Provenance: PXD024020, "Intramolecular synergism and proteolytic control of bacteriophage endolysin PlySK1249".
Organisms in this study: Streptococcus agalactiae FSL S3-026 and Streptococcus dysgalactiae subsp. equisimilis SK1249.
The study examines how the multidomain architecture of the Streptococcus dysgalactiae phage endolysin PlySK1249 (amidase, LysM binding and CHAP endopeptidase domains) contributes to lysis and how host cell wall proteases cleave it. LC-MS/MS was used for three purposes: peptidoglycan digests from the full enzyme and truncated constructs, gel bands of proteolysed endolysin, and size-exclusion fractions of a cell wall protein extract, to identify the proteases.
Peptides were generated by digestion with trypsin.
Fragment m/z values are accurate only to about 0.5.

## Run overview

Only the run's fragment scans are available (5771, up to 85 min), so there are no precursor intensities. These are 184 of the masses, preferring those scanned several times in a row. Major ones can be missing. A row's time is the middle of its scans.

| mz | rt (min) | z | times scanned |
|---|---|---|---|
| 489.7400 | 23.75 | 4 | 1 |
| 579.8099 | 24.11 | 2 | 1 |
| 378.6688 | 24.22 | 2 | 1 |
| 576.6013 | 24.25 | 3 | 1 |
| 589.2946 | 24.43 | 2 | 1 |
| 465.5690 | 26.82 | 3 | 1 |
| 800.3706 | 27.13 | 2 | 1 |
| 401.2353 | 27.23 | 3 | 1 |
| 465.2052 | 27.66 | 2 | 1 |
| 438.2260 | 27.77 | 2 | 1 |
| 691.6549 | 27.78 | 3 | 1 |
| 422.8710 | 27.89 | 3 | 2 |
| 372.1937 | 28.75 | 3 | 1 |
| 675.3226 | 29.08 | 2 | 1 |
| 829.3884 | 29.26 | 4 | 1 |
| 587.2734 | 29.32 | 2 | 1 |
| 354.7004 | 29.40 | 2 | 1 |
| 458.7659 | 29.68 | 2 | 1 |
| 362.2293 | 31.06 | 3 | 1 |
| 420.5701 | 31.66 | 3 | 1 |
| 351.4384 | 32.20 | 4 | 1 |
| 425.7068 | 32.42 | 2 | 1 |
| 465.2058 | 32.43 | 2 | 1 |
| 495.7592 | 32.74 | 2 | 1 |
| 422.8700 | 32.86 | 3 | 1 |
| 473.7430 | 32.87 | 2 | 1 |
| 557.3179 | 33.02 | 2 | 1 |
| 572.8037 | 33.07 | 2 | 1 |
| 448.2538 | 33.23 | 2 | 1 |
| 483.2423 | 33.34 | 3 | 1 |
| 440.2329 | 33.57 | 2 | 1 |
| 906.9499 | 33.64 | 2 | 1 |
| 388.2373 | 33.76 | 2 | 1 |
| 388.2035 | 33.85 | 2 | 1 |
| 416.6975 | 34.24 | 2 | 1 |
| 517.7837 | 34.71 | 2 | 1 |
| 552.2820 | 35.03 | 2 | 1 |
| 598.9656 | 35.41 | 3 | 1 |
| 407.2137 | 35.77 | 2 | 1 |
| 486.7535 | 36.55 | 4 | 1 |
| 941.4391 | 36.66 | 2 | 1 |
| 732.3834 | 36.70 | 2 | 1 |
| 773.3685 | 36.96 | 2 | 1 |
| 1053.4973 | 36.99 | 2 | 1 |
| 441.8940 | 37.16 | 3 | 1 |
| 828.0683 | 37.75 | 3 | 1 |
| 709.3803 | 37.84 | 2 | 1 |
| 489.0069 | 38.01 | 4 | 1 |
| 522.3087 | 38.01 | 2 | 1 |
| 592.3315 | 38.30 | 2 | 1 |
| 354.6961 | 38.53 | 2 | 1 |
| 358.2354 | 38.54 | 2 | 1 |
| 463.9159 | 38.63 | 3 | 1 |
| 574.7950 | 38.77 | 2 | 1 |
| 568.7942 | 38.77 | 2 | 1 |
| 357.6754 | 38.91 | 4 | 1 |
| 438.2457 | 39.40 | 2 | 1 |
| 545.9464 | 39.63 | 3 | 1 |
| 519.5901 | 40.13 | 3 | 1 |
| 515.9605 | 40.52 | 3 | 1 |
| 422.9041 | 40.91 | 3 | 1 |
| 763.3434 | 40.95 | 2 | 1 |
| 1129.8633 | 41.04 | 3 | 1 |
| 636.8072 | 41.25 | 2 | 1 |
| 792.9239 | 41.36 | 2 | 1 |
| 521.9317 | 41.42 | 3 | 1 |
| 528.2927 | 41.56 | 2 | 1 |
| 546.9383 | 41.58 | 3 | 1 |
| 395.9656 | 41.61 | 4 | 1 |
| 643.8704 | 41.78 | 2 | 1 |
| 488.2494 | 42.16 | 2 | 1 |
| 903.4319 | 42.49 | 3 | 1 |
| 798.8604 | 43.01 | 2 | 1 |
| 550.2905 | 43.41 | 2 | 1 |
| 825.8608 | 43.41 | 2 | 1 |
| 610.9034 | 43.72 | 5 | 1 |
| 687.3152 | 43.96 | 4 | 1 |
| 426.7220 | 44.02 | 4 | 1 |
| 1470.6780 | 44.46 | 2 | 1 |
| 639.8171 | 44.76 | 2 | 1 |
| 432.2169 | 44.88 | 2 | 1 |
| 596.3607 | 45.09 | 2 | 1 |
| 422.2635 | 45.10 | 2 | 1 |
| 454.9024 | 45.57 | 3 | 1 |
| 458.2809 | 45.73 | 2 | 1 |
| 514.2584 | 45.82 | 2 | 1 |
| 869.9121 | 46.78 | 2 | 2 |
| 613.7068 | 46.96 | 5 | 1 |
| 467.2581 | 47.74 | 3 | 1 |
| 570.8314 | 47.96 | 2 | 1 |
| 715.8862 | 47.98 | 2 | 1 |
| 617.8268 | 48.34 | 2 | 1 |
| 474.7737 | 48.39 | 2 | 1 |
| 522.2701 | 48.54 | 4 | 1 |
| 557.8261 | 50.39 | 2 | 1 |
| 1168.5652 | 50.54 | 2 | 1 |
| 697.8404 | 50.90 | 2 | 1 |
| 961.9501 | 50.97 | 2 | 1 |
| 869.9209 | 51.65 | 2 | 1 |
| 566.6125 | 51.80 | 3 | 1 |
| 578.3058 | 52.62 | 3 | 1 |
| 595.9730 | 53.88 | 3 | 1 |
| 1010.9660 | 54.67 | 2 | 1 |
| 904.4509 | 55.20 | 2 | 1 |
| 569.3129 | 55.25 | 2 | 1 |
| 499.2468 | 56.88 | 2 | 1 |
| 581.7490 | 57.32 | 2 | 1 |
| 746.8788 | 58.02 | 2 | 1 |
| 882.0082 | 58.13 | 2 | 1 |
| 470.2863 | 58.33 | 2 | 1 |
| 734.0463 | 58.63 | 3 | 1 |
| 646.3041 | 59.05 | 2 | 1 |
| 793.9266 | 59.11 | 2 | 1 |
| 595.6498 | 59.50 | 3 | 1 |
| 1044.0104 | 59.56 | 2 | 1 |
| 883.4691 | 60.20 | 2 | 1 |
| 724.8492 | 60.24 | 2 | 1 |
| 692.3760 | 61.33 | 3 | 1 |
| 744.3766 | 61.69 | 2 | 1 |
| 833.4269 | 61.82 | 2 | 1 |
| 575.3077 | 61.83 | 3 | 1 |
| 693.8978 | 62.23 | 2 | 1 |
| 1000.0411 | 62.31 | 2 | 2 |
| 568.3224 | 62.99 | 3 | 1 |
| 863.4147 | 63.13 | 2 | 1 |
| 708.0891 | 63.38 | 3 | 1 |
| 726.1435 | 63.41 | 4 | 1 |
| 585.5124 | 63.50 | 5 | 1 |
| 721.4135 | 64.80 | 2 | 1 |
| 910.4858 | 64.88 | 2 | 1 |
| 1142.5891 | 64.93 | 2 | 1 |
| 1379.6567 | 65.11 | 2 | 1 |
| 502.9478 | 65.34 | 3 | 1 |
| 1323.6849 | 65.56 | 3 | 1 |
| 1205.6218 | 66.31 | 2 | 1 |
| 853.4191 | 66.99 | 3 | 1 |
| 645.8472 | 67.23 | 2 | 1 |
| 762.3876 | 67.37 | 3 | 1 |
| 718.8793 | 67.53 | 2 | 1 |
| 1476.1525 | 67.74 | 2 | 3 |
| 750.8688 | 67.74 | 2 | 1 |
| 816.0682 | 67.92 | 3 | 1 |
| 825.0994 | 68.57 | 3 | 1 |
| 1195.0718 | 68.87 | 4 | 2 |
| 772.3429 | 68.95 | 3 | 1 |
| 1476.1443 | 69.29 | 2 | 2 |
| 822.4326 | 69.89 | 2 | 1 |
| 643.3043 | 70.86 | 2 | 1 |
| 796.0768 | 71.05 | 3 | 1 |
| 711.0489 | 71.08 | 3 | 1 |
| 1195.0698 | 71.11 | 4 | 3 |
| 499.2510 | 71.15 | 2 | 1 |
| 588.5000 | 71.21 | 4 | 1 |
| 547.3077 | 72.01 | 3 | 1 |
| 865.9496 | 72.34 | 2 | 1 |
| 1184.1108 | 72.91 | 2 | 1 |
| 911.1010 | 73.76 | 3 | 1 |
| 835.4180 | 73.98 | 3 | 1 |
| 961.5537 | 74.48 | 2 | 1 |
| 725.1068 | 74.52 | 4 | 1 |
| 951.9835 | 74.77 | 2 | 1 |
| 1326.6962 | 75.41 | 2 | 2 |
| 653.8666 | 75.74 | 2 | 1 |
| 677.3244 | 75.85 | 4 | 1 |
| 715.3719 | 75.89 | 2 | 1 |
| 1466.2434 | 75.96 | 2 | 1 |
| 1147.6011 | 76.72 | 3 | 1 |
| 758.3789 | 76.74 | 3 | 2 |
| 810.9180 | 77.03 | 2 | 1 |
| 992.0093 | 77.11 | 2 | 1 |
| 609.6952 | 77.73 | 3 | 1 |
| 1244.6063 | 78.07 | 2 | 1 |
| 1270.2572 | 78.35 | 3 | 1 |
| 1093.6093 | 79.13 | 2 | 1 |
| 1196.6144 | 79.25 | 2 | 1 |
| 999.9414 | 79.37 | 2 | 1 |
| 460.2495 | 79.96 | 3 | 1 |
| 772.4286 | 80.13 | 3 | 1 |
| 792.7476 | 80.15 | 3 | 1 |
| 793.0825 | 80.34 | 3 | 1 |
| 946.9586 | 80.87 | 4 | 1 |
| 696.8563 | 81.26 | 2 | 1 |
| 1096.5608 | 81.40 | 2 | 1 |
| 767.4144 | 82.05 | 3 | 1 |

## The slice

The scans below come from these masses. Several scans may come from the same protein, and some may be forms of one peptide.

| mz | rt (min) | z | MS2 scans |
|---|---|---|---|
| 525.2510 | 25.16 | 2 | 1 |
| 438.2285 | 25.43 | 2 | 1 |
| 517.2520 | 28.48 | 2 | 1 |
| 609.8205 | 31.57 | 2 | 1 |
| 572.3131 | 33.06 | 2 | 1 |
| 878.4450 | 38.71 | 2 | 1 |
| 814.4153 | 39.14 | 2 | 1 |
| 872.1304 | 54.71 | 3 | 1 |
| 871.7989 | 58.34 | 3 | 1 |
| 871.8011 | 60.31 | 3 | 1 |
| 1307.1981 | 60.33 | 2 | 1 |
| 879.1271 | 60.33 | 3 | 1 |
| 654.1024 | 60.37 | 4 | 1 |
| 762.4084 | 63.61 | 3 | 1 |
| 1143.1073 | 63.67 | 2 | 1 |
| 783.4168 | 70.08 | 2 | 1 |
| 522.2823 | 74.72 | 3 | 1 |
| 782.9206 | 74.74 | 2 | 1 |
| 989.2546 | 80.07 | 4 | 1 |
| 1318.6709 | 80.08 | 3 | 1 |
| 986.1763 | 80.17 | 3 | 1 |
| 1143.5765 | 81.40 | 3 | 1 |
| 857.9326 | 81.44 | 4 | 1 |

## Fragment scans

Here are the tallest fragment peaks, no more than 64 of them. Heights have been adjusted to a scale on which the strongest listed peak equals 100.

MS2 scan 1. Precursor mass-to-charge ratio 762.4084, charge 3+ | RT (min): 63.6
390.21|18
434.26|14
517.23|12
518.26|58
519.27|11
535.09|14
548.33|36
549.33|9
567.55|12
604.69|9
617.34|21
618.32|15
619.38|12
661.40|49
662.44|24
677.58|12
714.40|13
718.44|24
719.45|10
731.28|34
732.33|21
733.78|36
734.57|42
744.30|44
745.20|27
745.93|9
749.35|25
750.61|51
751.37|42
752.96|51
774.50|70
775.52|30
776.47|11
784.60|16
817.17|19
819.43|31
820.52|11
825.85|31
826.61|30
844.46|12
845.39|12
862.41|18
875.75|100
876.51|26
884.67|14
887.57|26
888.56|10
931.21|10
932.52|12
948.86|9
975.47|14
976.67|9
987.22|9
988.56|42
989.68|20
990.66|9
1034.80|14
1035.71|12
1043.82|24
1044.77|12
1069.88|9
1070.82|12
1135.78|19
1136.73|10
Fragment annotation:
  390.21 y3
  518.26 y4
  519.27 y4 isotope
  617.34 y5
  677.58 b13²⁺
  718.44 y6
  719.45 y6 isotope
  731.28 y13²⁺
  733.78 b14²⁺
  784.60 b15²⁺
  819.43 y7
  820.52 y7 isotope
  875.75 b17-H2O²⁺
  884.67 b17²⁺
  932.52 y8
  948.86 b18²⁺
  987.22 y18²⁺
  1043.82 y19²⁺
Interpretation: AQLEAAQLELSAQLTTVQNEK
How sure: 0.90
Source protein: Secreted antigen GbpB/SagA/PcsB, putative peptidoglycan hydrolase (NCTC8181_01097, A0A076Z295)

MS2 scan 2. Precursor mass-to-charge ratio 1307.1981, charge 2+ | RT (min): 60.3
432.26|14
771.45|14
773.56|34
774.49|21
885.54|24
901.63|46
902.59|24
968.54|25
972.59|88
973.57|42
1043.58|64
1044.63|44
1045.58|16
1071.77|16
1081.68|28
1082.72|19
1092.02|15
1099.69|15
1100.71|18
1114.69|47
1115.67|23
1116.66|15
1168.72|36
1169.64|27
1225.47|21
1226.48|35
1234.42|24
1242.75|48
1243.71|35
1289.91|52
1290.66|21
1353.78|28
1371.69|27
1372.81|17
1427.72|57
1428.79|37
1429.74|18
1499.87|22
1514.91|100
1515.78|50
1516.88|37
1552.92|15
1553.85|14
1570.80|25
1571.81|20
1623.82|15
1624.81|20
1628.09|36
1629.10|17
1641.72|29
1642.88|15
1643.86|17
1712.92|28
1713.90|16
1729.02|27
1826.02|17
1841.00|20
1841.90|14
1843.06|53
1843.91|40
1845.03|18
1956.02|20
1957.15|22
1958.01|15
Fragment annotation:
  432.26 y4
  771.45 b8
  773.56 y7
  774.49 y7 isotope
  885.54 b9
  901.63 y8
  902.59 y8 isotope
  968.54 b10-H2O
  972.59 y9
  973.57 y9 isotope
  1043.58 y10
  1044.63 y10 isotope
  1071.77 y21²⁺ or a11
  1081.68 b11-H2O
  1099.69 b11
  1114.69 y11
  1115.67 y11 isotope
  1168.72 b12-H2O
  1242.75 y12
  1353.78 b14-H2O or y13-NH3
  1371.69 b14
  1372.81 b14 isotope
  1427.72 y14
  1428.79 y14 isotope
  1499.87 b15
  1514.91 y15
  1515.78 y15 isotope
  1552.92 b16-H2O
  1570.80 b16
  1571.81 b16 isotope
  1623.82 b17-H2O
  1624.81 b17-NH3
  1628.09 y16
  1629.10 y16 isotope
  1712.92 b18
  1713.90 b18 isotope
  1729.02 y17
  1826.02 y18-NH3
  1841.00 b19
  1841.90 b19 isotope
  1843.06 y18
  1843.91 y18 isotope
  1956.02 y19
  1957.15 y19 isotope
Interpretation: IAATDSVINTLSGQQAAAQNQVTAIK
How sure: 0.99
Source protein: Secreted antigen GbpB/SagA/PcsB, putative peptidoglycan hydrolase (NCTC8181_01097, A0A076Z295)

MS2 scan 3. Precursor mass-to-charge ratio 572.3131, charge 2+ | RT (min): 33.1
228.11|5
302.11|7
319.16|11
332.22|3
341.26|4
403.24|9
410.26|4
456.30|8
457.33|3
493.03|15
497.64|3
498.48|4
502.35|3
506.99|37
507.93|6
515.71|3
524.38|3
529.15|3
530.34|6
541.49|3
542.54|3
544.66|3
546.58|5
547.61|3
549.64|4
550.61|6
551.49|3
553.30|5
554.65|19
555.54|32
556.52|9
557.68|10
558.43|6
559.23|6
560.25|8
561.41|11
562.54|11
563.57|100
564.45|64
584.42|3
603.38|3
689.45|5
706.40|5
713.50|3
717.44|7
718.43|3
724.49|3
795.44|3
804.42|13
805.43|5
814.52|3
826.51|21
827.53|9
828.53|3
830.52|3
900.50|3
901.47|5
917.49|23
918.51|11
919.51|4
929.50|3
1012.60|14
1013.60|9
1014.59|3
Fragment annotation:
  332.22 y3
  403.24 y4
  410.26 b4-NH3
  502.35 y5
  524.38 b5-NH3
  563.57 p-H2O²⁺
  603.38 y6
  717.44 y7
  718.43 y7 isotope
  724.49 b7-NH3
  795.44 b8-NH3
  830.52 y8
  901.47 y9
Interpretation: QNAINTVAANK
How sure: 0.90
Source protein: Secreted antigen GbpB/SagA/PcsB, putative peptidoglycan hydrolase (NCTC8181_01097, A0A076Z295)

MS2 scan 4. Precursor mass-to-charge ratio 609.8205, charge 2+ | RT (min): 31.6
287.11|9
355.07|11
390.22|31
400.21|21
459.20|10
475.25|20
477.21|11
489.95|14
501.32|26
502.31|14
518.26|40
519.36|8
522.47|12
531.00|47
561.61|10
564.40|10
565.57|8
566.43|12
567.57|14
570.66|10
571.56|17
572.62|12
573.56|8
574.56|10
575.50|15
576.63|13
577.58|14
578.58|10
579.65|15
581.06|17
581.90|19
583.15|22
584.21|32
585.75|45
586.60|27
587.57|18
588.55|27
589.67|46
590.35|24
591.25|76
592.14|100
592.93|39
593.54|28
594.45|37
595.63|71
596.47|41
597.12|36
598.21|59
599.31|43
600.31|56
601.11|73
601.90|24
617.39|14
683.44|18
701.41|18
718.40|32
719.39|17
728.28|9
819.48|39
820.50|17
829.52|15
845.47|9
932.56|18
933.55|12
Against scan 1, this peptide measures about 1066.58 Da lighter. The peaks in common include scan 1's y3, y4, y5, y6, y7 and y8.
Fragment annotation:
  287.11 b3
  390.22 y3
  400.21 b4
  501.32 b5
  518.26 y4
  519.36 y4 isotope
  531.00 y9²⁺
  566.43 y10²⁺
  601.11 p-H2O²⁺
  617.39 y5
  683.44 b7-H2O
  701.41 b7
  718.40 y6
  719.39 y6 isotope
  819.48 y7
  820.50 y7 isotope
  829.52 b8
  932.56 y8
  933.55 y8 isotope
Interpretation: SAQLTTVQNEK
How sure: 0.99
Source protein: Secreted antigen GbpB/SagA/PcsB, putative peptidoglycan hydrolase (NCTC8181_01097, A0A076Z295)

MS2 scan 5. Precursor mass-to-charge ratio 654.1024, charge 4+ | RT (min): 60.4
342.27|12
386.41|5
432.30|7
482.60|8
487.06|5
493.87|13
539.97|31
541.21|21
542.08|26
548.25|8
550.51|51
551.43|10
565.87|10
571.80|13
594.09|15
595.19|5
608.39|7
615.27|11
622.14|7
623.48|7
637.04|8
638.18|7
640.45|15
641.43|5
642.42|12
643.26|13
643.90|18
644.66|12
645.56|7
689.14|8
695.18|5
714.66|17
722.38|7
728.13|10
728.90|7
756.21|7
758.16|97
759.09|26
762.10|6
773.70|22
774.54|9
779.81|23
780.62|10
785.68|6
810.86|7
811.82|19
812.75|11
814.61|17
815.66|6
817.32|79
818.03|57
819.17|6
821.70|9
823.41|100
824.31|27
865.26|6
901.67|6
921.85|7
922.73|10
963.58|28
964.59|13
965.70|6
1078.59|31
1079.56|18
Fragment annotation:
  432.30 y4
  550.51 b11²⁺
  642.42 y6-NH3
  714.66 y14²⁺
  758.16 y15²⁺
  814.61 y16²⁺
  821.70 b17²⁺
  865.26 y17²⁺
  901.67 y8
Interpretation: IAATDSVINTLSGQQAAAQNQVTAIK
How sure: 0.90
Source protein: Secreted antigen GbpB/SagA/PcsB, putative peptidoglycan hydrolase (NCTC8181_01097, A0A076Z295)

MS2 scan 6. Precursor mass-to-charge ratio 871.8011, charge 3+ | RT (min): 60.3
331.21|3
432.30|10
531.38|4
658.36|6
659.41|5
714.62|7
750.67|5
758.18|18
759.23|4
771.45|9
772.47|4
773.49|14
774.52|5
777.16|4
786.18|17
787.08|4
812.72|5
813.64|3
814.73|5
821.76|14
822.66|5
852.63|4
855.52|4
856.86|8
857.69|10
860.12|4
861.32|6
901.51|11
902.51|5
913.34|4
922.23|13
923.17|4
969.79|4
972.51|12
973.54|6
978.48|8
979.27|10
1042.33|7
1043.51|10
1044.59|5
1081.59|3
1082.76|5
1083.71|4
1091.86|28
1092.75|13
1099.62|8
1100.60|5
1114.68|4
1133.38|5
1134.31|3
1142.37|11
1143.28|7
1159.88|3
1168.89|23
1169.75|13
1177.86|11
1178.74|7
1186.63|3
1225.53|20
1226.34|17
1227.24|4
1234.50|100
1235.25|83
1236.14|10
The same neutral mass as scan 2, at another charge and at about the same time. The peaks in common include that scan's b8, b11, y4, y7, y8, y9, y10 and y11.
Fragment annotation:
  331.21 y3
  432.30 y4
  531.38 y5
  658.36 b7
  714.62 y14²⁺
  758.18 y15²⁺
  771.45 b8
  772.47 b8 isotope
  773.49 y7
  774.52 y7 isotope
  786.18 b16²⁺
  821.76 b17²⁺
  856.86 b18²⁺
  901.51 y8
  902.51 y8 isotope
  922.23 y18²⁺
  972.51 y9
  973.54 y9 isotope
  978.48 y19²⁺ or b20²⁺
  1043.51 y10
  1044.59 y10 isotope
  1081.59 b11-H2O
  1091.86 b22²⁺
  1099.62 b11
  1100.60 b11 isotope
  1114.68 y11
  1142.37 b23²⁺
  1168.89 b24-H2O²⁺
  1177.86 b24²⁺
  1186.63 b12
  1234.50 b25²⁺
Interpretation: IAATDSVINTLSGQQAAAQNQVTAIK
How sure: 0.99
Source protein: Secreted antigen GbpB/SagA/PcsB, putative peptidoglycan hydrolase (NCTC8181_01097, A0A076Z295)

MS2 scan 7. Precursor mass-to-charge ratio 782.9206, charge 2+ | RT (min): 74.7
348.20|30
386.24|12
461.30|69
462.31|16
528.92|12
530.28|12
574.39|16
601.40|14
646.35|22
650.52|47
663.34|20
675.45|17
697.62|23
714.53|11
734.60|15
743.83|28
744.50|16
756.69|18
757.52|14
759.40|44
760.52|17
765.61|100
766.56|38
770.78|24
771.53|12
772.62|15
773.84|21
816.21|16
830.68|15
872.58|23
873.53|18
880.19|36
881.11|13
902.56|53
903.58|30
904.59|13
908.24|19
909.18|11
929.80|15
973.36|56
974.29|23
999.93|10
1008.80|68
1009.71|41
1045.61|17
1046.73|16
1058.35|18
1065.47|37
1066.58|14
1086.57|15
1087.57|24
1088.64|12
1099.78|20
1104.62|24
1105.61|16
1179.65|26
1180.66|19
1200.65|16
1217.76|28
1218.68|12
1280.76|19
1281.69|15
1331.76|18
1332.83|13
Fragment annotation:
  348.20 y3
  386.24 b4
  461.30 y4
  462.31 y4 isotope
  574.39 y5
  646.35 b6-NH3
  663.34 b6
  675.45 y6
  697.62 y12²⁺
  759.40 b7-NH3
  760.52 b7-NH3 isotope
  773.84 p-H2O²⁺
  902.56 y8
  903.58 y8 isotope
  1065.47 y9
  1066.58 y9 isotope
  1086.57 b10-H2O
  1087.57 b10-NH3
  1088.64 b10-NH3 isotope
  1104.62 b10
  1105.61 b10 isotope
  1179.65 y10
  1180.66 y10 isotope
  1200.65 b11-NH3
  1217.76 b11
  1218.68 b11 isotope
  1280.76 y11
  1281.69 y11 isotope
  1331.76 b12
  1332.83 b12 isotope
Interpretation: GNLTNYINTILNSK
How sure: 0.99
Source protein: Secreted antigen GbpB/SagA/PcsB, putative peptidoglycan hydrolase (NCTC8181_01097, A0A076Z295)

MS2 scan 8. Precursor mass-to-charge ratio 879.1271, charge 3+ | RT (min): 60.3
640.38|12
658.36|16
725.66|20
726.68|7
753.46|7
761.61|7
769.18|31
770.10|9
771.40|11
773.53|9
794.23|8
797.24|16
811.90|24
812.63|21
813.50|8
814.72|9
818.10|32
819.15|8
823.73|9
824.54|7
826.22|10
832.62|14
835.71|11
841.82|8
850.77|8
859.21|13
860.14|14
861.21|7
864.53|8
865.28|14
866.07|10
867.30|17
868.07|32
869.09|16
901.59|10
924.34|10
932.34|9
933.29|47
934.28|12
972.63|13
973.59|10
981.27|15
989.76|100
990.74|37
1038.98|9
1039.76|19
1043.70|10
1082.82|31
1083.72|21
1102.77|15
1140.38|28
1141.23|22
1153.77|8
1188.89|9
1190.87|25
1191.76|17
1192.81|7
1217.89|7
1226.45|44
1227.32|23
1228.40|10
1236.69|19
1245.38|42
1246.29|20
Fragment annotation: -
Interpretation: unknown

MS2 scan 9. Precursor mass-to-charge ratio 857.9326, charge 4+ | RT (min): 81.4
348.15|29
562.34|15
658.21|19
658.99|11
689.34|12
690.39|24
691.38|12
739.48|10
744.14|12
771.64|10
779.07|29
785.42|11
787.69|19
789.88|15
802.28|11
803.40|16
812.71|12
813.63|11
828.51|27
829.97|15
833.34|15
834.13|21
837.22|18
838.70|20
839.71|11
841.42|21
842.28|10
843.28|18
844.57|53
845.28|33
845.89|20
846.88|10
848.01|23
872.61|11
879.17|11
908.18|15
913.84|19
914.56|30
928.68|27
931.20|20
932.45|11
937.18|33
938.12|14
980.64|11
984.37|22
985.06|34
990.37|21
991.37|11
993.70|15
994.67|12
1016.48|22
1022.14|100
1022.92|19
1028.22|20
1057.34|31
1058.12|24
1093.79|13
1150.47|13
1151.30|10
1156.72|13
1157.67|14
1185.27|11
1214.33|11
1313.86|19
Fragment annotation:
  348.15 y3
  562.34 y5
  689.34 b6
  690.39 y6
  691.38 y6 isotope
  785.42 y7-H2O or b7-NH3
  802.28 b7
  803.40 y7
  837.22 y15²⁺
  843.28 b15²⁺
  872.61 y16²⁺
  879.17 b16²⁺
  928.68 b17²⁺ or y17-NH3²⁺
  931.20 b8
  937.18 y17²⁺
  993.70 y18²⁺
  1057.34 y19²⁺
  1156.72 b21²⁺
  1185.27 b22²⁺
  1214.33 y22²⁺
  1313.86 b24²⁺
Interpretation: ESQQSELEAQNAQLEAVSQQLGQEIQTLSNK
How sure: 0.90
Source protein: Secreted antigen GbpB/SagA/PcsB, putative peptidoglycan hydrolase (NCTC8181_01097, A0A076Z295)

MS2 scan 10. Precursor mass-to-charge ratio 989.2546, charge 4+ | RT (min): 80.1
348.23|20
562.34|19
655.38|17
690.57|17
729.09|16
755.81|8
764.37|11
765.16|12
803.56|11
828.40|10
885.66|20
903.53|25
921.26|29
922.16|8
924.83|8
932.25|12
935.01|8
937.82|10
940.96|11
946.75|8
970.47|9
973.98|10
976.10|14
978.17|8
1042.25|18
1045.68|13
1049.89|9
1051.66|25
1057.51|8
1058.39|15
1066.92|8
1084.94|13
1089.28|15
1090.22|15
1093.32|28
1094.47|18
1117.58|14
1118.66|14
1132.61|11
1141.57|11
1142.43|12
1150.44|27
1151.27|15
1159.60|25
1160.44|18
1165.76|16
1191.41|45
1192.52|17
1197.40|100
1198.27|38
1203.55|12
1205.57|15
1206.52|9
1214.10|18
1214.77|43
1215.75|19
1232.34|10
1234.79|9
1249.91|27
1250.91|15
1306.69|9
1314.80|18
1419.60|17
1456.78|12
Compared with scan 9, this peptide measures about 525.29 Da heavier. Recurring here: scan 9's y3, y5, y6, y7 and y22²⁺. Shifted by that mass, divided by the ion's charge: scan 9's b8 to 1456.78 (b14 here), b21²⁺ to 1419.60 (b27²⁺ here).
Fragment annotation:
  348.23 y3
  562.34 y5
  655.38 b7
  690.57 y6
  803.56 y7
  921.26 b18²⁺
  976.10 b19-H2O²⁺
  1093.32 y20²⁺
  1117.58 y10
  1132.61 b22-H2O²⁺
  1150.44 y21²⁺
  1191.41 b23²⁺
  1214.10 y22²⁺
  1234.79 b24²⁺
  1249.91 y23²⁺
  1419.60 b27²⁺
  1456.78 b14
Interpretation: GQVGALESQQSELEAQNAQLEAVSQQLGQEIQTLSNK
How sure: 0.90
Source protein: Secreted antigen GbpB/SagA/PcsB, putative peptidoglycan hydrolase (NCTC8181_01097, A0A076Z295)

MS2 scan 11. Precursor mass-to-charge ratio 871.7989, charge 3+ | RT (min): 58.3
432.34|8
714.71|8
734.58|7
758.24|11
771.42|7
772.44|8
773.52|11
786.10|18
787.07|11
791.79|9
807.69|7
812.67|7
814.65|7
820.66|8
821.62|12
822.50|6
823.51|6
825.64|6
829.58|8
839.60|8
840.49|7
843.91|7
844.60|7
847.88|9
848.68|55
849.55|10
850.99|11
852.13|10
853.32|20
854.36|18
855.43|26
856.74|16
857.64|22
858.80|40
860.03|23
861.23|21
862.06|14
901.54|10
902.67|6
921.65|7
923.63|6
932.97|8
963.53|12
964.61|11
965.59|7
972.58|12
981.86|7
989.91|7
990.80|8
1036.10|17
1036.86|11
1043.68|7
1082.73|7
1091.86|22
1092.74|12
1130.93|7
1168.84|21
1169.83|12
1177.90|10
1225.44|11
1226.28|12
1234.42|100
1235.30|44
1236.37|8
Same neutral mass as scan 5, at another charge, but 2 min earlier. The peaks in common include scan 5's b17²⁺, y4, y8, y14²⁺, y15²⁺ and y16²⁺.
Fragment annotation:
  432.34 y4
  714.71 y14²⁺
  758.24 y15²⁺
  771.42 b8
  773.52 y7
  786.10 b16²⁺
  814.65 y16²⁺
  821.62 b17²⁺
  901.54 y8
  902.67 y8 isotope
  972.58 y9
  1043.68 y10
  1091.86 b22²⁺
  1177.90 b24²⁺
  1234.42 b25²⁺
Interpretation: IAATDSVINTLSGQQAAAQNQVTAIK
How sure: 0.90
Source protein: Secreted antigen GbpB/SagA/PcsB, putative peptidoglycan hydrolase (NCTC8181_01097, A0A076Z295)

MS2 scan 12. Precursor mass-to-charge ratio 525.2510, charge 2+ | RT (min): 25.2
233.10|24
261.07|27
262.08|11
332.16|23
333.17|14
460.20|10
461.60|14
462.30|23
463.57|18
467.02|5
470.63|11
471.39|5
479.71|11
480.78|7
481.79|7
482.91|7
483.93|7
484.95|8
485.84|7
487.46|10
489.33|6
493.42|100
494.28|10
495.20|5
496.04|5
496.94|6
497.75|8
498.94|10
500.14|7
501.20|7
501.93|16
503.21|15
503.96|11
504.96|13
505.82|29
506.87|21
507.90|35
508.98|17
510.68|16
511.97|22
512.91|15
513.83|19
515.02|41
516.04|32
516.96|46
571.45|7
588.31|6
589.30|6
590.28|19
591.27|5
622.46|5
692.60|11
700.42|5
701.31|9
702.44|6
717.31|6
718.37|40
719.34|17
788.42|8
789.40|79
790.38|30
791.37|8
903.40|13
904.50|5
Fragment annotation:
  233.10 a2
  261.07 b2
  332.16 b3
  333.17 y3
  460.20 b4
  462.30 y4
  588.31 b5
  590.28 y5
  591.27 y5 isotope
  701.31 y6-NH3
  717.31 b6
  718.37 y6
  719.34 y6 isotope
  788.42 b7
  789.40 y7
  790.38 y7 isotope
  903.40 b8
  904.50 b8 isotope
Interpretation: M[Oxidation]LAQQEADK
How sure: 0.99
Source protein: Secreted antigen GbpB/SagA/PcsB, putative peptidoglycan hydrolase (NCTC8181_01097, A0A076Z295)

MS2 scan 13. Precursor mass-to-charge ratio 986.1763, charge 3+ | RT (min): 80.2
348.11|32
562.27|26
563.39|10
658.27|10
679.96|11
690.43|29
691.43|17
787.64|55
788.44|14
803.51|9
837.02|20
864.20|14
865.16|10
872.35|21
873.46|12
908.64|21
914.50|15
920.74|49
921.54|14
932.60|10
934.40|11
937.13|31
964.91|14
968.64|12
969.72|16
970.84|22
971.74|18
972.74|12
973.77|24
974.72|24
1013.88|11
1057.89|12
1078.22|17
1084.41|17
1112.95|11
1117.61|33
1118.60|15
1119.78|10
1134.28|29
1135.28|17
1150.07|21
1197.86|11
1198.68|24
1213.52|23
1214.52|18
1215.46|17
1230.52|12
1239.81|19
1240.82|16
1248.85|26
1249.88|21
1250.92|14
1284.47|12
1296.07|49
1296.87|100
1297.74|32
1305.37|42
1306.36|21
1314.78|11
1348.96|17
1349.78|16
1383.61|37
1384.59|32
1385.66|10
Relative to scan 9, the neutral mass is about 472.19 Da lighter. Recurring here: that scan's y3, y5, y6, y7, y15²⁺, y16²⁺ and y17²⁺. Moved by the same mass, divided by the ion's charge: scan 9's b21²⁺ to 920.74 (b17²⁺ here).
Fragment annotation:
  348.11 y3
  562.27 y5
  563.39 y5 isotope
  658.27 b6
  679.96 y12²⁺
  690.43 y6
  691.43 y6 isotope
  787.64 y14²⁺
  803.51 y7
  837.02 y15²⁺
  872.35 y16²⁺
  920.74 b17²⁺
  932.60 y8
  937.13 y17²⁺
  1084.41 b10
  1117.61 y10
  1118.60 y10 isotope
  1134.28 b21²⁺
  1150.07 y21²⁺
  1213.52 b11
  1214.52 b11 isotope
  1230.52 y11
  1248.85 b23²⁺
  1284.47 b12
  1296.07 b24-H2O²⁺
  1305.37 b24²⁺
  1348.96 b25²⁺
  1383.61 b13
  1384.59 b13 isotope
Interpretation: SELEAQNAQLEAVSQQLGQEIQTLSNK
How sure: 0.90
Source protein: Secreted antigen GbpB/SagA/PcsB, putative peptidoglycan hydrolase (NCTC8181_01097, A0A076Z295)

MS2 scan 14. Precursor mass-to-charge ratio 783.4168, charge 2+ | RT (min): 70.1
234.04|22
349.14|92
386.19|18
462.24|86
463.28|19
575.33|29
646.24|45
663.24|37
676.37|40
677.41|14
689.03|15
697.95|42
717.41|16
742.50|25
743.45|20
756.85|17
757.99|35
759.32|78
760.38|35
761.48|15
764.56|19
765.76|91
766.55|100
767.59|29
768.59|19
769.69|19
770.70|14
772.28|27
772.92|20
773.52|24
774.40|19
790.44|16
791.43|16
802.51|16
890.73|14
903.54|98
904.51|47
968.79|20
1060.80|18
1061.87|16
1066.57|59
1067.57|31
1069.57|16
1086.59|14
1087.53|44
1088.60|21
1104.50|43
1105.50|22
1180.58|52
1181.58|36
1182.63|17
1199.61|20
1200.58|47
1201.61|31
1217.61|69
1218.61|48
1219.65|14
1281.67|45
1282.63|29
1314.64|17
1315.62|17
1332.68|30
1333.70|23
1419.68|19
Against scan 7, this peptide measures about 0.99 Da heavier. The peaks in common include scan 7's b4, b6, b10, b11 and y12²⁺.
Fragment annotation:
  234.04 y2
  349.14 y3
  386.19 b4
  462.24 y4
  463.28 y4 isotope
  575.33 y5
  646.24 b6-NH3
  663.24 b6
  676.37 y6
  677.41 y6 isotope
  689.03 y12-H2O²⁺
  697.95 y12²⁺
  759.32 b7-NH3
  760.38 b7-NH3 isotope
  790.44 y7
  903.54 y8
  904.51 y8 isotope
  1066.57 y9
  1067.57 y9 isotope
  1086.59 b10-H2O
  1087.53 b10-NH3
  1088.60 b10-NH3 isotope
  1104.50 b10
  1105.50 b10 isotope
  1180.58 y10
  1181.58 y10 isotope
  1199.61 b11-H2O
  1200.58 b11-NH3
  1201.61 b11-NH3 isotope
  1217.61 b11
  1218.61 b11 isotope
  1281.67 y11
  1282.63 y11 isotope
  1314.64 b12-H2O
  1315.62 b12-NH3
  1332.68 b12
  1333.70 b12 isotope
  1419.68 b13
Interpretation: GNLTNYINTILN[Deamidated]SK
How sure: 0.99
Source protein: Secreted antigen GbpB/SagA/PcsB, putative peptidoglycan hydrolase (NCTC8181_01097, A0A076Z295)

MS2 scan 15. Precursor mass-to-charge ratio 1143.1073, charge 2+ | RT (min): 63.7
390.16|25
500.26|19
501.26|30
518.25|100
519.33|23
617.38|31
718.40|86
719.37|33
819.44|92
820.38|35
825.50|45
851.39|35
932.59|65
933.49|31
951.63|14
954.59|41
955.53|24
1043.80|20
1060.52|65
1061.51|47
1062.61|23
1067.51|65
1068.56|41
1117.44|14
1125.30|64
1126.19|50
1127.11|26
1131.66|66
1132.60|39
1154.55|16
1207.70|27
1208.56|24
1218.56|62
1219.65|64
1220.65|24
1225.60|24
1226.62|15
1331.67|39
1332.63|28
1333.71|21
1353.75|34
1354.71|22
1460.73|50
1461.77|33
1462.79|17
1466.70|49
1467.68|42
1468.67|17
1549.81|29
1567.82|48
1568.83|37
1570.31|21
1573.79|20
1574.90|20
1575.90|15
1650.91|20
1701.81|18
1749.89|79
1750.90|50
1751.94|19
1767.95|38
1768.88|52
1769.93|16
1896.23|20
Same neutral mass as scan 1, in a different charge state and at about the same time. Recurring here: that scan's y3, y4, y5, y6, y7, y8 and y19²⁺.
Fragment annotation:
  390.16 y3
  500.26 y4-H2O
  501.26 y4-NH3
  518.25 y4
  519.33 y4 isotope
  617.38 y5
  718.40 y6
  719.37 y6 isotope
  819.44 y7
  820.38 y7 isotope
  825.50 b8
  851.39 y15²⁺
  932.59 y8
  933.49 y8 isotope
  954.59 b9
  955.53 b9 isotope
  1043.80 y19²⁺
  1060.52 y9
  1061.51 y9 isotope
  1067.51 b10
  1068.56 b10 isotope
  1131.66 y10
  1132.60 y10 isotope
  1154.55 b11
  1207.70 b12-H2O
  1208.56 b12-H2O isotope
  1218.56 y11
  1225.60 b12
  1226.62 b12 isotope
  1331.67 y12
  1332.63 y12 isotope
  1353.75 b13
  1354.71 b13 isotope
  1460.73 y13
  1461.77 y13 isotope
  1466.70 b14
  1467.68 b14 isotope
  1549.81 b15-H2O
  1567.82 b15
  1568.83 b15 isotope
  1573.79 y14
  1574.90 y14 isotope
  1650.91 b16-H2O
  1701.81 y15
  1749.89 b17-H2O
  1750.90 b17-H2O isotope
  1767.95 b17
Interpretation: AQLEAAQLELSAQLTTVQNEK
How sure: 0.99
Source protein: Secreted antigen GbpB/SagA/PcsB, putative peptidoglycan hydrolase (NCTC8181_01097, A0A076Z295)

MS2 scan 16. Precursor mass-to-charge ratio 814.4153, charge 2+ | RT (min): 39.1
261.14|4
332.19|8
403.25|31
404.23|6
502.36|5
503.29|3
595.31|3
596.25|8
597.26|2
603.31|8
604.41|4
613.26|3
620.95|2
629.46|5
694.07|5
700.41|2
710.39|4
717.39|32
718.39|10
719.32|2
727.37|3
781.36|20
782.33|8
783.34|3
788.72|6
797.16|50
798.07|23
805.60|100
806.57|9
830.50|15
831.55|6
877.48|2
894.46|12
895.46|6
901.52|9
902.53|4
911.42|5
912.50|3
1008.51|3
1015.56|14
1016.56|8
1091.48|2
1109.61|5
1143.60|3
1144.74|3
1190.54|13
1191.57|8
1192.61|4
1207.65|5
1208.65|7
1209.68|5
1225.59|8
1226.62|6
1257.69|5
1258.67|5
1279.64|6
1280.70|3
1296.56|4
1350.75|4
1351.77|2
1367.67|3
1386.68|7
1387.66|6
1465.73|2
Against scan 3, the neutral mass is about 484.20 Da heavier. Shared peaks include scan 3's y3, y4, y5, y6, y7, y8 and y9.
Fragment annotation:
  261.14 y2
  332.19 y3
  403.25 y4
  404.23 y4 isotope
  502.36 y5
  595.31 b5-H2O
  596.25 b5-NH3
  597.26 b5-NH3 isotope
  603.31 y6
  604.41 y6 isotope
  613.26 b5
  629.46 y12²⁺
  700.41 y7-NH3
  710.39 b6-NH3
  717.39 y7
  718.39 y7 isotope
  727.37 b6
  781.36 b7-NH3
  782.33 b7-NH3 isotope
  805.60 p-H2O²⁺
  830.50 y8
  831.55 y8 isotope
  894.46 b8-NH3
  895.46 b8-NH3 isotope
  901.52 y9
  902.53 y9 isotope
  911.42 b8
  912.50 b8 isotope
  1008.51 b9-NH3
  1015.56 y10
  1016.56 y10 isotope
  1109.61 b10-NH3
  1143.60 y11
  1144.74 y11 isotope
  1207.65 b11-H2O
  1208.65 b11-NH3
  1209.68 b11-NH3 isotope
  1225.59 b11
  1226.62 b11 isotope
  1257.69 y12
  1258.67 y12 isotope
  1279.64 b12-NH3
  1280.70 b12-NH3 isotope
  1296.56 b12
  1350.75 b13-NH3
  1351.77 b13-NH3 isotope
  1367.67 b13
  1386.68 y13
  1387.66 y13 isotope
Interpretation: QIENQNAINTVAANK
How sure: 0.90
Source protein: Secreted antigen GbpB/SagA/PcsB, putative peptidoglycan hydrolase (NCTC8181_01097, A0A076Z295)

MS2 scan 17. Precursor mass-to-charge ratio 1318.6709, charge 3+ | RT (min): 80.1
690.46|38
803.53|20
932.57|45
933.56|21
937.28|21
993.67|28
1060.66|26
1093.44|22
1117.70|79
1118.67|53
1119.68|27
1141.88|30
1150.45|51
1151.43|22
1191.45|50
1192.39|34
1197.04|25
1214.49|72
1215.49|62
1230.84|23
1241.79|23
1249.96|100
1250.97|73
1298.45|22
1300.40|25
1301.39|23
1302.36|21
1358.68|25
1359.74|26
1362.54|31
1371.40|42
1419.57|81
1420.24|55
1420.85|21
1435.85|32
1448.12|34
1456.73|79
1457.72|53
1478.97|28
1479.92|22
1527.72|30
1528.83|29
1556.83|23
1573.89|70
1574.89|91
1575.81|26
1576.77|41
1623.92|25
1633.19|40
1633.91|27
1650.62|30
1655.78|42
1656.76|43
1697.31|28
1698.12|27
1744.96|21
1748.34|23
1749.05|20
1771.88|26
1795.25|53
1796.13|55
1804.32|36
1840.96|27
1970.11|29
The same neutral mass as scan 10, in a different charge state and at about the same time. The peaks in common include scan 10's b23²⁺, b27²⁺, y6, y7, y10, y20²⁺, y21²⁺ and y23²⁺.
Fragment annotation:
  690.46 y6
  803.53 y7
  932.57 y8
  933.56 y8 isotope
  937.28 y17²⁺
  993.67 y18²⁺
  1060.66 y9
  1093.44 y20²⁺
  1117.70 y10
  1118.67 y10 isotope
  1141.88 b22²⁺
  1150.45 y21²⁺
  1191.45 b23²⁺
  1214.49 y22²⁺ or b12
  1230.84 y11
  1249.96 y23²⁺
  1358.68 y12
  1359.74 y12 isotope
  1362.54 b26²⁺
  1419.57 b27²⁺
  1448.12 b28²⁺
  1456.73 b14
  1457.72 b14 isotope
  1478.97 y27²⁺
  1527.72 b15
  1528.83 b15 isotope
  1556.83 y14-NH3
  1573.89 y14
  1623.92 b31-H2O²⁺
  1633.19 b31²⁺
  1650.62 y30²⁺
  1655.78 b16
  1656.76 b16 isotope
  1697.31 b32²⁺
  1771.88 y32²⁺
  1795.25 b34-H2O²⁺
  1804.32 b34²⁺
  1840.96 b18
Interpretation: GQVGALESQQSELEAQNAQLEAVSQQLGQEIQTLSNK
How sure: 0.99
Source protein: Secreted antigen GbpB/SagA/PcsB, putative peptidoglycan hydrolase (NCTC8181_01097, A0A076Z295)

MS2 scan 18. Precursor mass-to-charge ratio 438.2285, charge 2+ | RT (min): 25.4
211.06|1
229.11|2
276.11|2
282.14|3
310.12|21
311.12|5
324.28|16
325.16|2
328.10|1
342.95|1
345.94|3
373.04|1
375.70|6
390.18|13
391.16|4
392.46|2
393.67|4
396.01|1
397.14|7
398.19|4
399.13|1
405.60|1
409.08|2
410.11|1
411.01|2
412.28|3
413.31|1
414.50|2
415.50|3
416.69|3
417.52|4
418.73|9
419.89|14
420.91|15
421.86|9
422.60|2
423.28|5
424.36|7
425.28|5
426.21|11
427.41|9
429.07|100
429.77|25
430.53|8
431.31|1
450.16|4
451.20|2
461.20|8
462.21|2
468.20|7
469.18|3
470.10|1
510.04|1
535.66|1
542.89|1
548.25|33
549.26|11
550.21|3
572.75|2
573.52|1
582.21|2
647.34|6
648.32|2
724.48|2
Fragment annotation:
  276.11 y2
  310.12 b3-H2O
  324.28 y6²⁺
  390.18 y3
  391.16 y3 isotope
  397.14 b4-H2O
  429.07 p-H2O²⁺
  461.20 y4
  462.21 y4 isotope
  468.20 b5-H2O
  469.18 b5-H2O isotope
  548.25 y5
  549.26 y5 isotope
  647.34 y6
  648.32 y6 isotope
Interpretation: EVVSANEK
How sure: 0.99
Source protein: Secreted antigen GbpB/SagA/PcsB, putative peptidoglycan hydrolase (NCTC8181_01097, A0A076Z295)

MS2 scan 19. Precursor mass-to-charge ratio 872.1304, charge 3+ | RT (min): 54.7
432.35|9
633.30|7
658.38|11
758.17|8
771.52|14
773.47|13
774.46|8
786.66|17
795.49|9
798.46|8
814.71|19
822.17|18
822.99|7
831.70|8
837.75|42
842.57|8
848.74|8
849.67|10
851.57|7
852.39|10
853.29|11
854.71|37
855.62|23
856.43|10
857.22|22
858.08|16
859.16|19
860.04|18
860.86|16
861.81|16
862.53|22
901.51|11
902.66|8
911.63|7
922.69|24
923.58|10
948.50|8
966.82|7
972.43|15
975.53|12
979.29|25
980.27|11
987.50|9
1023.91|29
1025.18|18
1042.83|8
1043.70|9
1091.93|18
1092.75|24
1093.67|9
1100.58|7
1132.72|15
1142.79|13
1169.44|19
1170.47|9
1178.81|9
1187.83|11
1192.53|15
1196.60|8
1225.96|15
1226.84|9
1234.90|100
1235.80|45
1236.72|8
Compared with scan 2, this peptide measures about 0.99 Da heavier. Recurring here: that scan's b8, y4, y7, y8, y9 and y10.
Fragment annotation:
  432.35 y4
  658.38 b7
  758.17 y15²⁺
  771.52 b8
  773.47 y7
  774.46 y7 isotope
  786.66 b16²⁺
  814.71 y16²⁺
  822.17 b17²⁺
  901.51 y8
  922.69 y18²⁺
  972.43 y9
  979.29 y19²⁺
  987.50 b10
  1042.83 b21²⁺
  1043.70 y10
  1100.58 b11
  1142.79 b23²⁺
  1234.90 b25²⁺
Interpretation: IAATDSVIN[Deamidated]TLSGQQAAAQNQVTAIK
How sure: 0.85
Competing matches: something else, 0.15
Source protein: Secreted antigen GbpB/SagA/PcsB, putative peptidoglycan hydrolase (NCTC8181_01097, A0A076Z295)

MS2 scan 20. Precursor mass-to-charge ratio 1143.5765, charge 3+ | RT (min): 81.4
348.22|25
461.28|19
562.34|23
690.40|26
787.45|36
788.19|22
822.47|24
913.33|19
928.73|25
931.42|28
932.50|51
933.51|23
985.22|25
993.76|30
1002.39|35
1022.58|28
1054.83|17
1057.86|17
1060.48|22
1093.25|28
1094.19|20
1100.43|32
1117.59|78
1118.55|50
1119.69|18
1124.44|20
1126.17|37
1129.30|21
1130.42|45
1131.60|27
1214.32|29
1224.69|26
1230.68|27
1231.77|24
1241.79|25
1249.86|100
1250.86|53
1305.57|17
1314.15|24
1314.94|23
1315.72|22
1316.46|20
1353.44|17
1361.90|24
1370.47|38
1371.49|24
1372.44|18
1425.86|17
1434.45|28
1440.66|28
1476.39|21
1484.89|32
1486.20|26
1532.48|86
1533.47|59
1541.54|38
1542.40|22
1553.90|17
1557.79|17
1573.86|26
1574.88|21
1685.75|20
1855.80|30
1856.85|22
The same neutral mass as scan 9, in a different charge state and at about the same time. The peaks in common include scan 9's b8, y3, y5, y6, y18²⁺ and y22²⁺.
Fragment annotation:
  348.22 y3
  461.28 y4
  562.34 y5
  690.40 y6
  787.45 y14²⁺
  913.33 b8-H2O
  928.73 b17²⁺
  931.42 b8
  932.50 y8
  933.51 y8 isotope
  993.76 y18²⁺
  1002.39 b9
  1057.86 y19²⁺
  1060.48 y9
  1093.25 y20²⁺
  1100.43 b20²⁺
  1117.59 y10
  1118.55 y10 isotope
  1130.42 b10
  1131.60 b10 isotope
  1214.32 y22²⁺
  1230.68 y11
  1231.77 y11 isotope
  1249.86 y23²⁺
  1370.47 b25²⁺ or y25²⁺
  1434.45 b26²⁺
  1484.89 b27²⁺
  1532.48 b28-H2O²⁺
  1541.54 b28²⁺
  1573.86 y14
  1574.88 y14 isotope
  1685.75 b15
  1855.80 b17
  1856.85 b17 isotope
Interpretation: ESQQSELEAQNAQLEAVSQQLGQEIQTLSNK
How sure: 0.90
Source protein: Secreted antigen GbpB/SagA/PcsB, putative peptidoglycan hydrolase (NCTC8181_01097, A0A076Z295)

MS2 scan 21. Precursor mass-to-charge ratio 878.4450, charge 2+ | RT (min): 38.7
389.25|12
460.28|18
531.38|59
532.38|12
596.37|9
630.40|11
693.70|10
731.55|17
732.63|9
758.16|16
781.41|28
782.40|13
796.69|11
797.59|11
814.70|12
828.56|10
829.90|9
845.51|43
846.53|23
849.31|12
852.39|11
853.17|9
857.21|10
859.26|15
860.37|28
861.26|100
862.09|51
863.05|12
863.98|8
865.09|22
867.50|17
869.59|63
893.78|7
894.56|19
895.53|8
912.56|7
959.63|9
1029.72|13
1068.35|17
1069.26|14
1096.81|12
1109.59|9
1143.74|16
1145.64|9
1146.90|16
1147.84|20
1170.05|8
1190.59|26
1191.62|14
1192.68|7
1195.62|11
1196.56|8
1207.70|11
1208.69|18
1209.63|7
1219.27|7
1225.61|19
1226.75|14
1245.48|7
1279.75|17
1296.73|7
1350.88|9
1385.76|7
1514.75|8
Relative to scan 16, this peptide measures about 128.06 Da heavier. The peaks in common include scan 16's b11 and b12. Moved by the same mass: scan 16's y2 to 389.25 (y3 here), y3 to 460.28 (y4 here), y4 to 531.38 (y5 here), y5 to 630.40 (y6 here), y6 to 731.55 (y7 here).
Fragment annotation:
  389.25 y3
  460.28 y4
  531.38 y5
  532.38 y5 isotope
  596.37 b5-NH3
  630.40 y6
  693.70 y13²⁺
  731.55 y7
  732.63 y7 isotope
  758.16 y14²⁺
  781.41 b7-NH3
  782.40 b7-NH3 isotope
  814.70 y15²⁺
  845.51 y8
  846.53 y8 isotope
  869.59 p-H2O²⁺
  894.56 b8-NH3
  895.53 b8-NH3 isotope
  1029.72 y10
  1109.59 b10-NH3
  1143.74 y11
  1207.70 b11-H2O
  1208.69 b11-NH3
  1209.63 b11-NH3 isotope
  1225.61 b11
  1226.75 b11 isotope
  1279.75 b12-NH3
  1296.73 b12
  1385.76 y13
  1514.75 y14
Interpretation: QIENQNAINTVAANKQ
How sure: 0.90
Source protein: Secreted antigen GbpB/SagA/PcsB, putative peptidoglycan hydrolase (NCTC8181_01097, A0A076Z295)

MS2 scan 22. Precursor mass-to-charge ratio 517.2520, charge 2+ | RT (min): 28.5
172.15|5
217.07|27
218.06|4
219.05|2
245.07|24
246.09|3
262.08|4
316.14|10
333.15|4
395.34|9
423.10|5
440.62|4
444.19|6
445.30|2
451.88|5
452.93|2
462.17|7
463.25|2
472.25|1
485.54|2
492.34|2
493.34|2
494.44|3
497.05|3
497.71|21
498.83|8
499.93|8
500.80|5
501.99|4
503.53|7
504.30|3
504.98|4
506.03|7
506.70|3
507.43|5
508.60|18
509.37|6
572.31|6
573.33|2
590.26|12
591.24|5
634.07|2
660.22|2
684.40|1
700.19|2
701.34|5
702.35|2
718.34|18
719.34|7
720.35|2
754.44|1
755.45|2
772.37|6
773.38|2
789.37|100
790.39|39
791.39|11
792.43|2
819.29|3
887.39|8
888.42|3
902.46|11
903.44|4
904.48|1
Against scan 12, the neutral mass is about 16.00 Da lighter. The peaks in common include scan 12's y3, y4, y5, y6 and y7. Moved by the same mass: that scan's b3 to 316.14, b8 to 887.39.
Fragment annotation:
  217.07 a2
  245.07 b2 or y2-NH3
  262.08 y2
  316.14 b3
  333.15 y3
  395.34 y7²⁺
  462.17 y4
  463.25 y4 isotope
  590.26 y5
  591.24 y5 isotope
  718.34 y6
  719.34 y6 isotope
  789.37 y7
  790.39 y7 isotope
  887.39 b8
  888.42 b8 isotope
  902.46 y8
  903.44 y8 isotope
Interpretation: MLAQQEADK
How sure: 0.99
Source protein: Secreted antigen GbpB/SagA/PcsB, putative peptidoglycan hydrolase (NCTC8181_01097, A0A076Z295)

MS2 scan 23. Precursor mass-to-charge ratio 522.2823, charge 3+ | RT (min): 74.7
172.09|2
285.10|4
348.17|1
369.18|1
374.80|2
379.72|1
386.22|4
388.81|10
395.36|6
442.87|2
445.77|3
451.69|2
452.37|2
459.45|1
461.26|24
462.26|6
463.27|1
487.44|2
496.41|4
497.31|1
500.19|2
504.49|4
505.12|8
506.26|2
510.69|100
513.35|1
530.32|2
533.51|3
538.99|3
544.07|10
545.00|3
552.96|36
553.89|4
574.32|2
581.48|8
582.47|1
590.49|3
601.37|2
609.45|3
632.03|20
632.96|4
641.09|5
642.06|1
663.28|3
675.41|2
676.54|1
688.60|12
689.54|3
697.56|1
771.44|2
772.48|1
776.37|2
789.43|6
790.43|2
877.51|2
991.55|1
The same neutral mass as scan 7, in a different charge state and at about the same time. The peaks in common include that scan's b4, b6, y4 and y5.
Fragment annotation:
  285.10 b3
  386.22 b4
  388.81 b7²⁺
  395.36 y7²⁺
  442.87 y8-H2O²⁺
  445.77 b8²⁺
  451.69 y8²⁺
  461.26 y4
  462.26 y4 isotope
  496.41 b9²⁺
  533.51 y9²⁺
  544.07 b10-H2O²⁺
  552.96 b10²⁺
  574.32 y5
  581.48 y10-H2O²⁺
  590.49 y10²⁺
  609.45 b11²⁺
  632.03 y11-H2O²⁺
  641.09 y11²⁺
  663.28 b6
  688.60 y12-H2O²⁺
  789.43 y7
  790.43 y7 isotope
Interpretation: GNLTNYINTILNSK
How sure: 0.99
Source protein: Secreted antigen GbpB/SagA/PcsB, putative peptidoglycan hydrolase (NCTC8181_01097, A0A076Z295)

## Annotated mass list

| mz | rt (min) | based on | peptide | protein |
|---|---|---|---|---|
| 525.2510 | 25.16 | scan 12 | M[Oxidation]LAQQEADK | Secreted antigen GbpB/SagA/PcsB, putative peptidoglycan hydrolase (A0A076Z295) |
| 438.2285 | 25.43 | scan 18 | EVVSANEK | Secreted antigen GbpB/SagA/PcsB, putative peptidoglycan hydrolase (A0A076Z295) |
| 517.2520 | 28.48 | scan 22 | MLAQQEADK | Secreted antigen GbpB/SagA/PcsB, putative peptidoglycan hydrolase (A0A076Z295) |
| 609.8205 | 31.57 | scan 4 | SAQLTTVQNEK | Secreted antigen GbpB/SagA/PcsB, putative peptidoglycan hydrolase (A0A076Z295) |
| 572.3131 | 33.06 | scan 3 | QNAINTVAANK | Secreted antigen GbpB/SagA/PcsB, putative peptidoglycan hydrolase (A0A076Z295) |
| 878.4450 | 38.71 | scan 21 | QIENQNAINTVAANKQ | Secreted antigen GbpB/SagA/PcsB, putative peptidoglycan hydrolase (A0A076Z295) |
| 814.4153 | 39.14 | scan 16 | QIENQNAINTVAANK | Secreted antigen GbpB/SagA/PcsB, putative peptidoglycan hydrolase (A0A076Z295) |
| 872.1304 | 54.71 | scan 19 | IAATDSVIN[Deamidated]TLSGQQAAAQNQVTAIK | Secreted antigen GbpB/SagA/PcsB, putative peptidoglycan hydrolase (A0A076Z295) |
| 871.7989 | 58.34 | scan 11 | IAATDSVINTLSGQQAAAQNQVTAIK | Secreted antigen GbpB/SagA/PcsB, putative peptidoglycan hydrolase (A0A076Z295) |
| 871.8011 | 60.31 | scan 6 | IAATDSVINTLSGQQAAAQNQVTAIK | Secreted antigen GbpB/SagA/PcsB, putative peptidoglycan hydrolase (A0A076Z295) |
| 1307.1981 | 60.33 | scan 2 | IAATDSVINTLSGQQAAAQNQVTAIK | Secreted antigen GbpB/SagA/PcsB, putative peptidoglycan hydrolase (A0A076Z295) |
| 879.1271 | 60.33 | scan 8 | unassigned | - |
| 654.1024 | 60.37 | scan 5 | IAATDSVINTLSGQQAAAQNQVTAIK | Secreted antigen GbpB/SagA/PcsB, putative peptidoglycan hydrolase (A0A076Z295) |
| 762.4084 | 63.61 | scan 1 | AQLEAAQLELSAQLTTVQNEK | Secreted antigen GbpB/SagA/PcsB, putative peptidoglycan hydrolase (A0A076Z295) |
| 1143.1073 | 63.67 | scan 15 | AQLEAAQLELSAQLTTVQNEK | Secreted antigen GbpB/SagA/PcsB, putative peptidoglycan hydrolase (A0A076Z295) |
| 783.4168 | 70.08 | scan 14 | GNLTNYINTILN[Deamidated]SK | Secreted antigen GbpB/SagA/PcsB, putative peptidoglycan hydrolase (A0A076Z295) |
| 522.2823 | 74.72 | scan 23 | GNLTNYINTILNSK | Secreted antigen GbpB/SagA/PcsB, putative peptidoglycan hydrolase (A0A076Z295) |
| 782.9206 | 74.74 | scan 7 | GNLTNYINTILNSK | Secreted antigen GbpB/SagA/PcsB, putative peptidoglycan hydrolase (A0A076Z295) |
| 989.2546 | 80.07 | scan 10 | GQVGALESQQSELEAQNAQLEAVSQQLGQEIQTLSNK | Secreted antigen GbpB/SagA/PcsB, putative peptidoglycan hydrolase (A0A076Z295) |
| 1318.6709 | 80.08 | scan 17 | GQVGALESQQSELEAQNAQLEAVSQQLGQEIQTLSNK | Secreted antigen GbpB/SagA/PcsB, putative peptidoglycan hydrolase (A0A076Z295) |
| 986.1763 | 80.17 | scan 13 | SELEAQNAQLEAVSQQLGQEIQTLSNK | Secreted antigen GbpB/SagA/PcsB, putative peptidoglycan hydrolase (A0A076Z295) |
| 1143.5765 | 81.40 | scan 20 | ESQQSELEAQNAQLEAVSQQLGQEIQTLSNK | Secreted antigen GbpB/SagA/PcsB, putative peptidoglycan hydrolase (A0A076Z295) |
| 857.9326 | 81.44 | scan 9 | ESQQSELEAQNAQLEAVSQQLGQEIQTLSNK | Secreted antigen GbpB/SagA/PcsB, putative peptidoglycan hydrolase (A0A076Z295) |

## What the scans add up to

- Scans 1, 2, 3, 4, 5, 6, 7, 9, 10, 11, 12, 13, 14, 15, 16, 17, 18, 19, 20, 21, 22 and 23: 12 peptides of Secreted antigen GbpB/SagA/PcsB, putative peptidoglycan hydrolase (NCTC8181_01097, A0A076Z295). These scans cover residues 32-94, 112-125, 139-155, 162-177 and 191-211 of its 445 residues.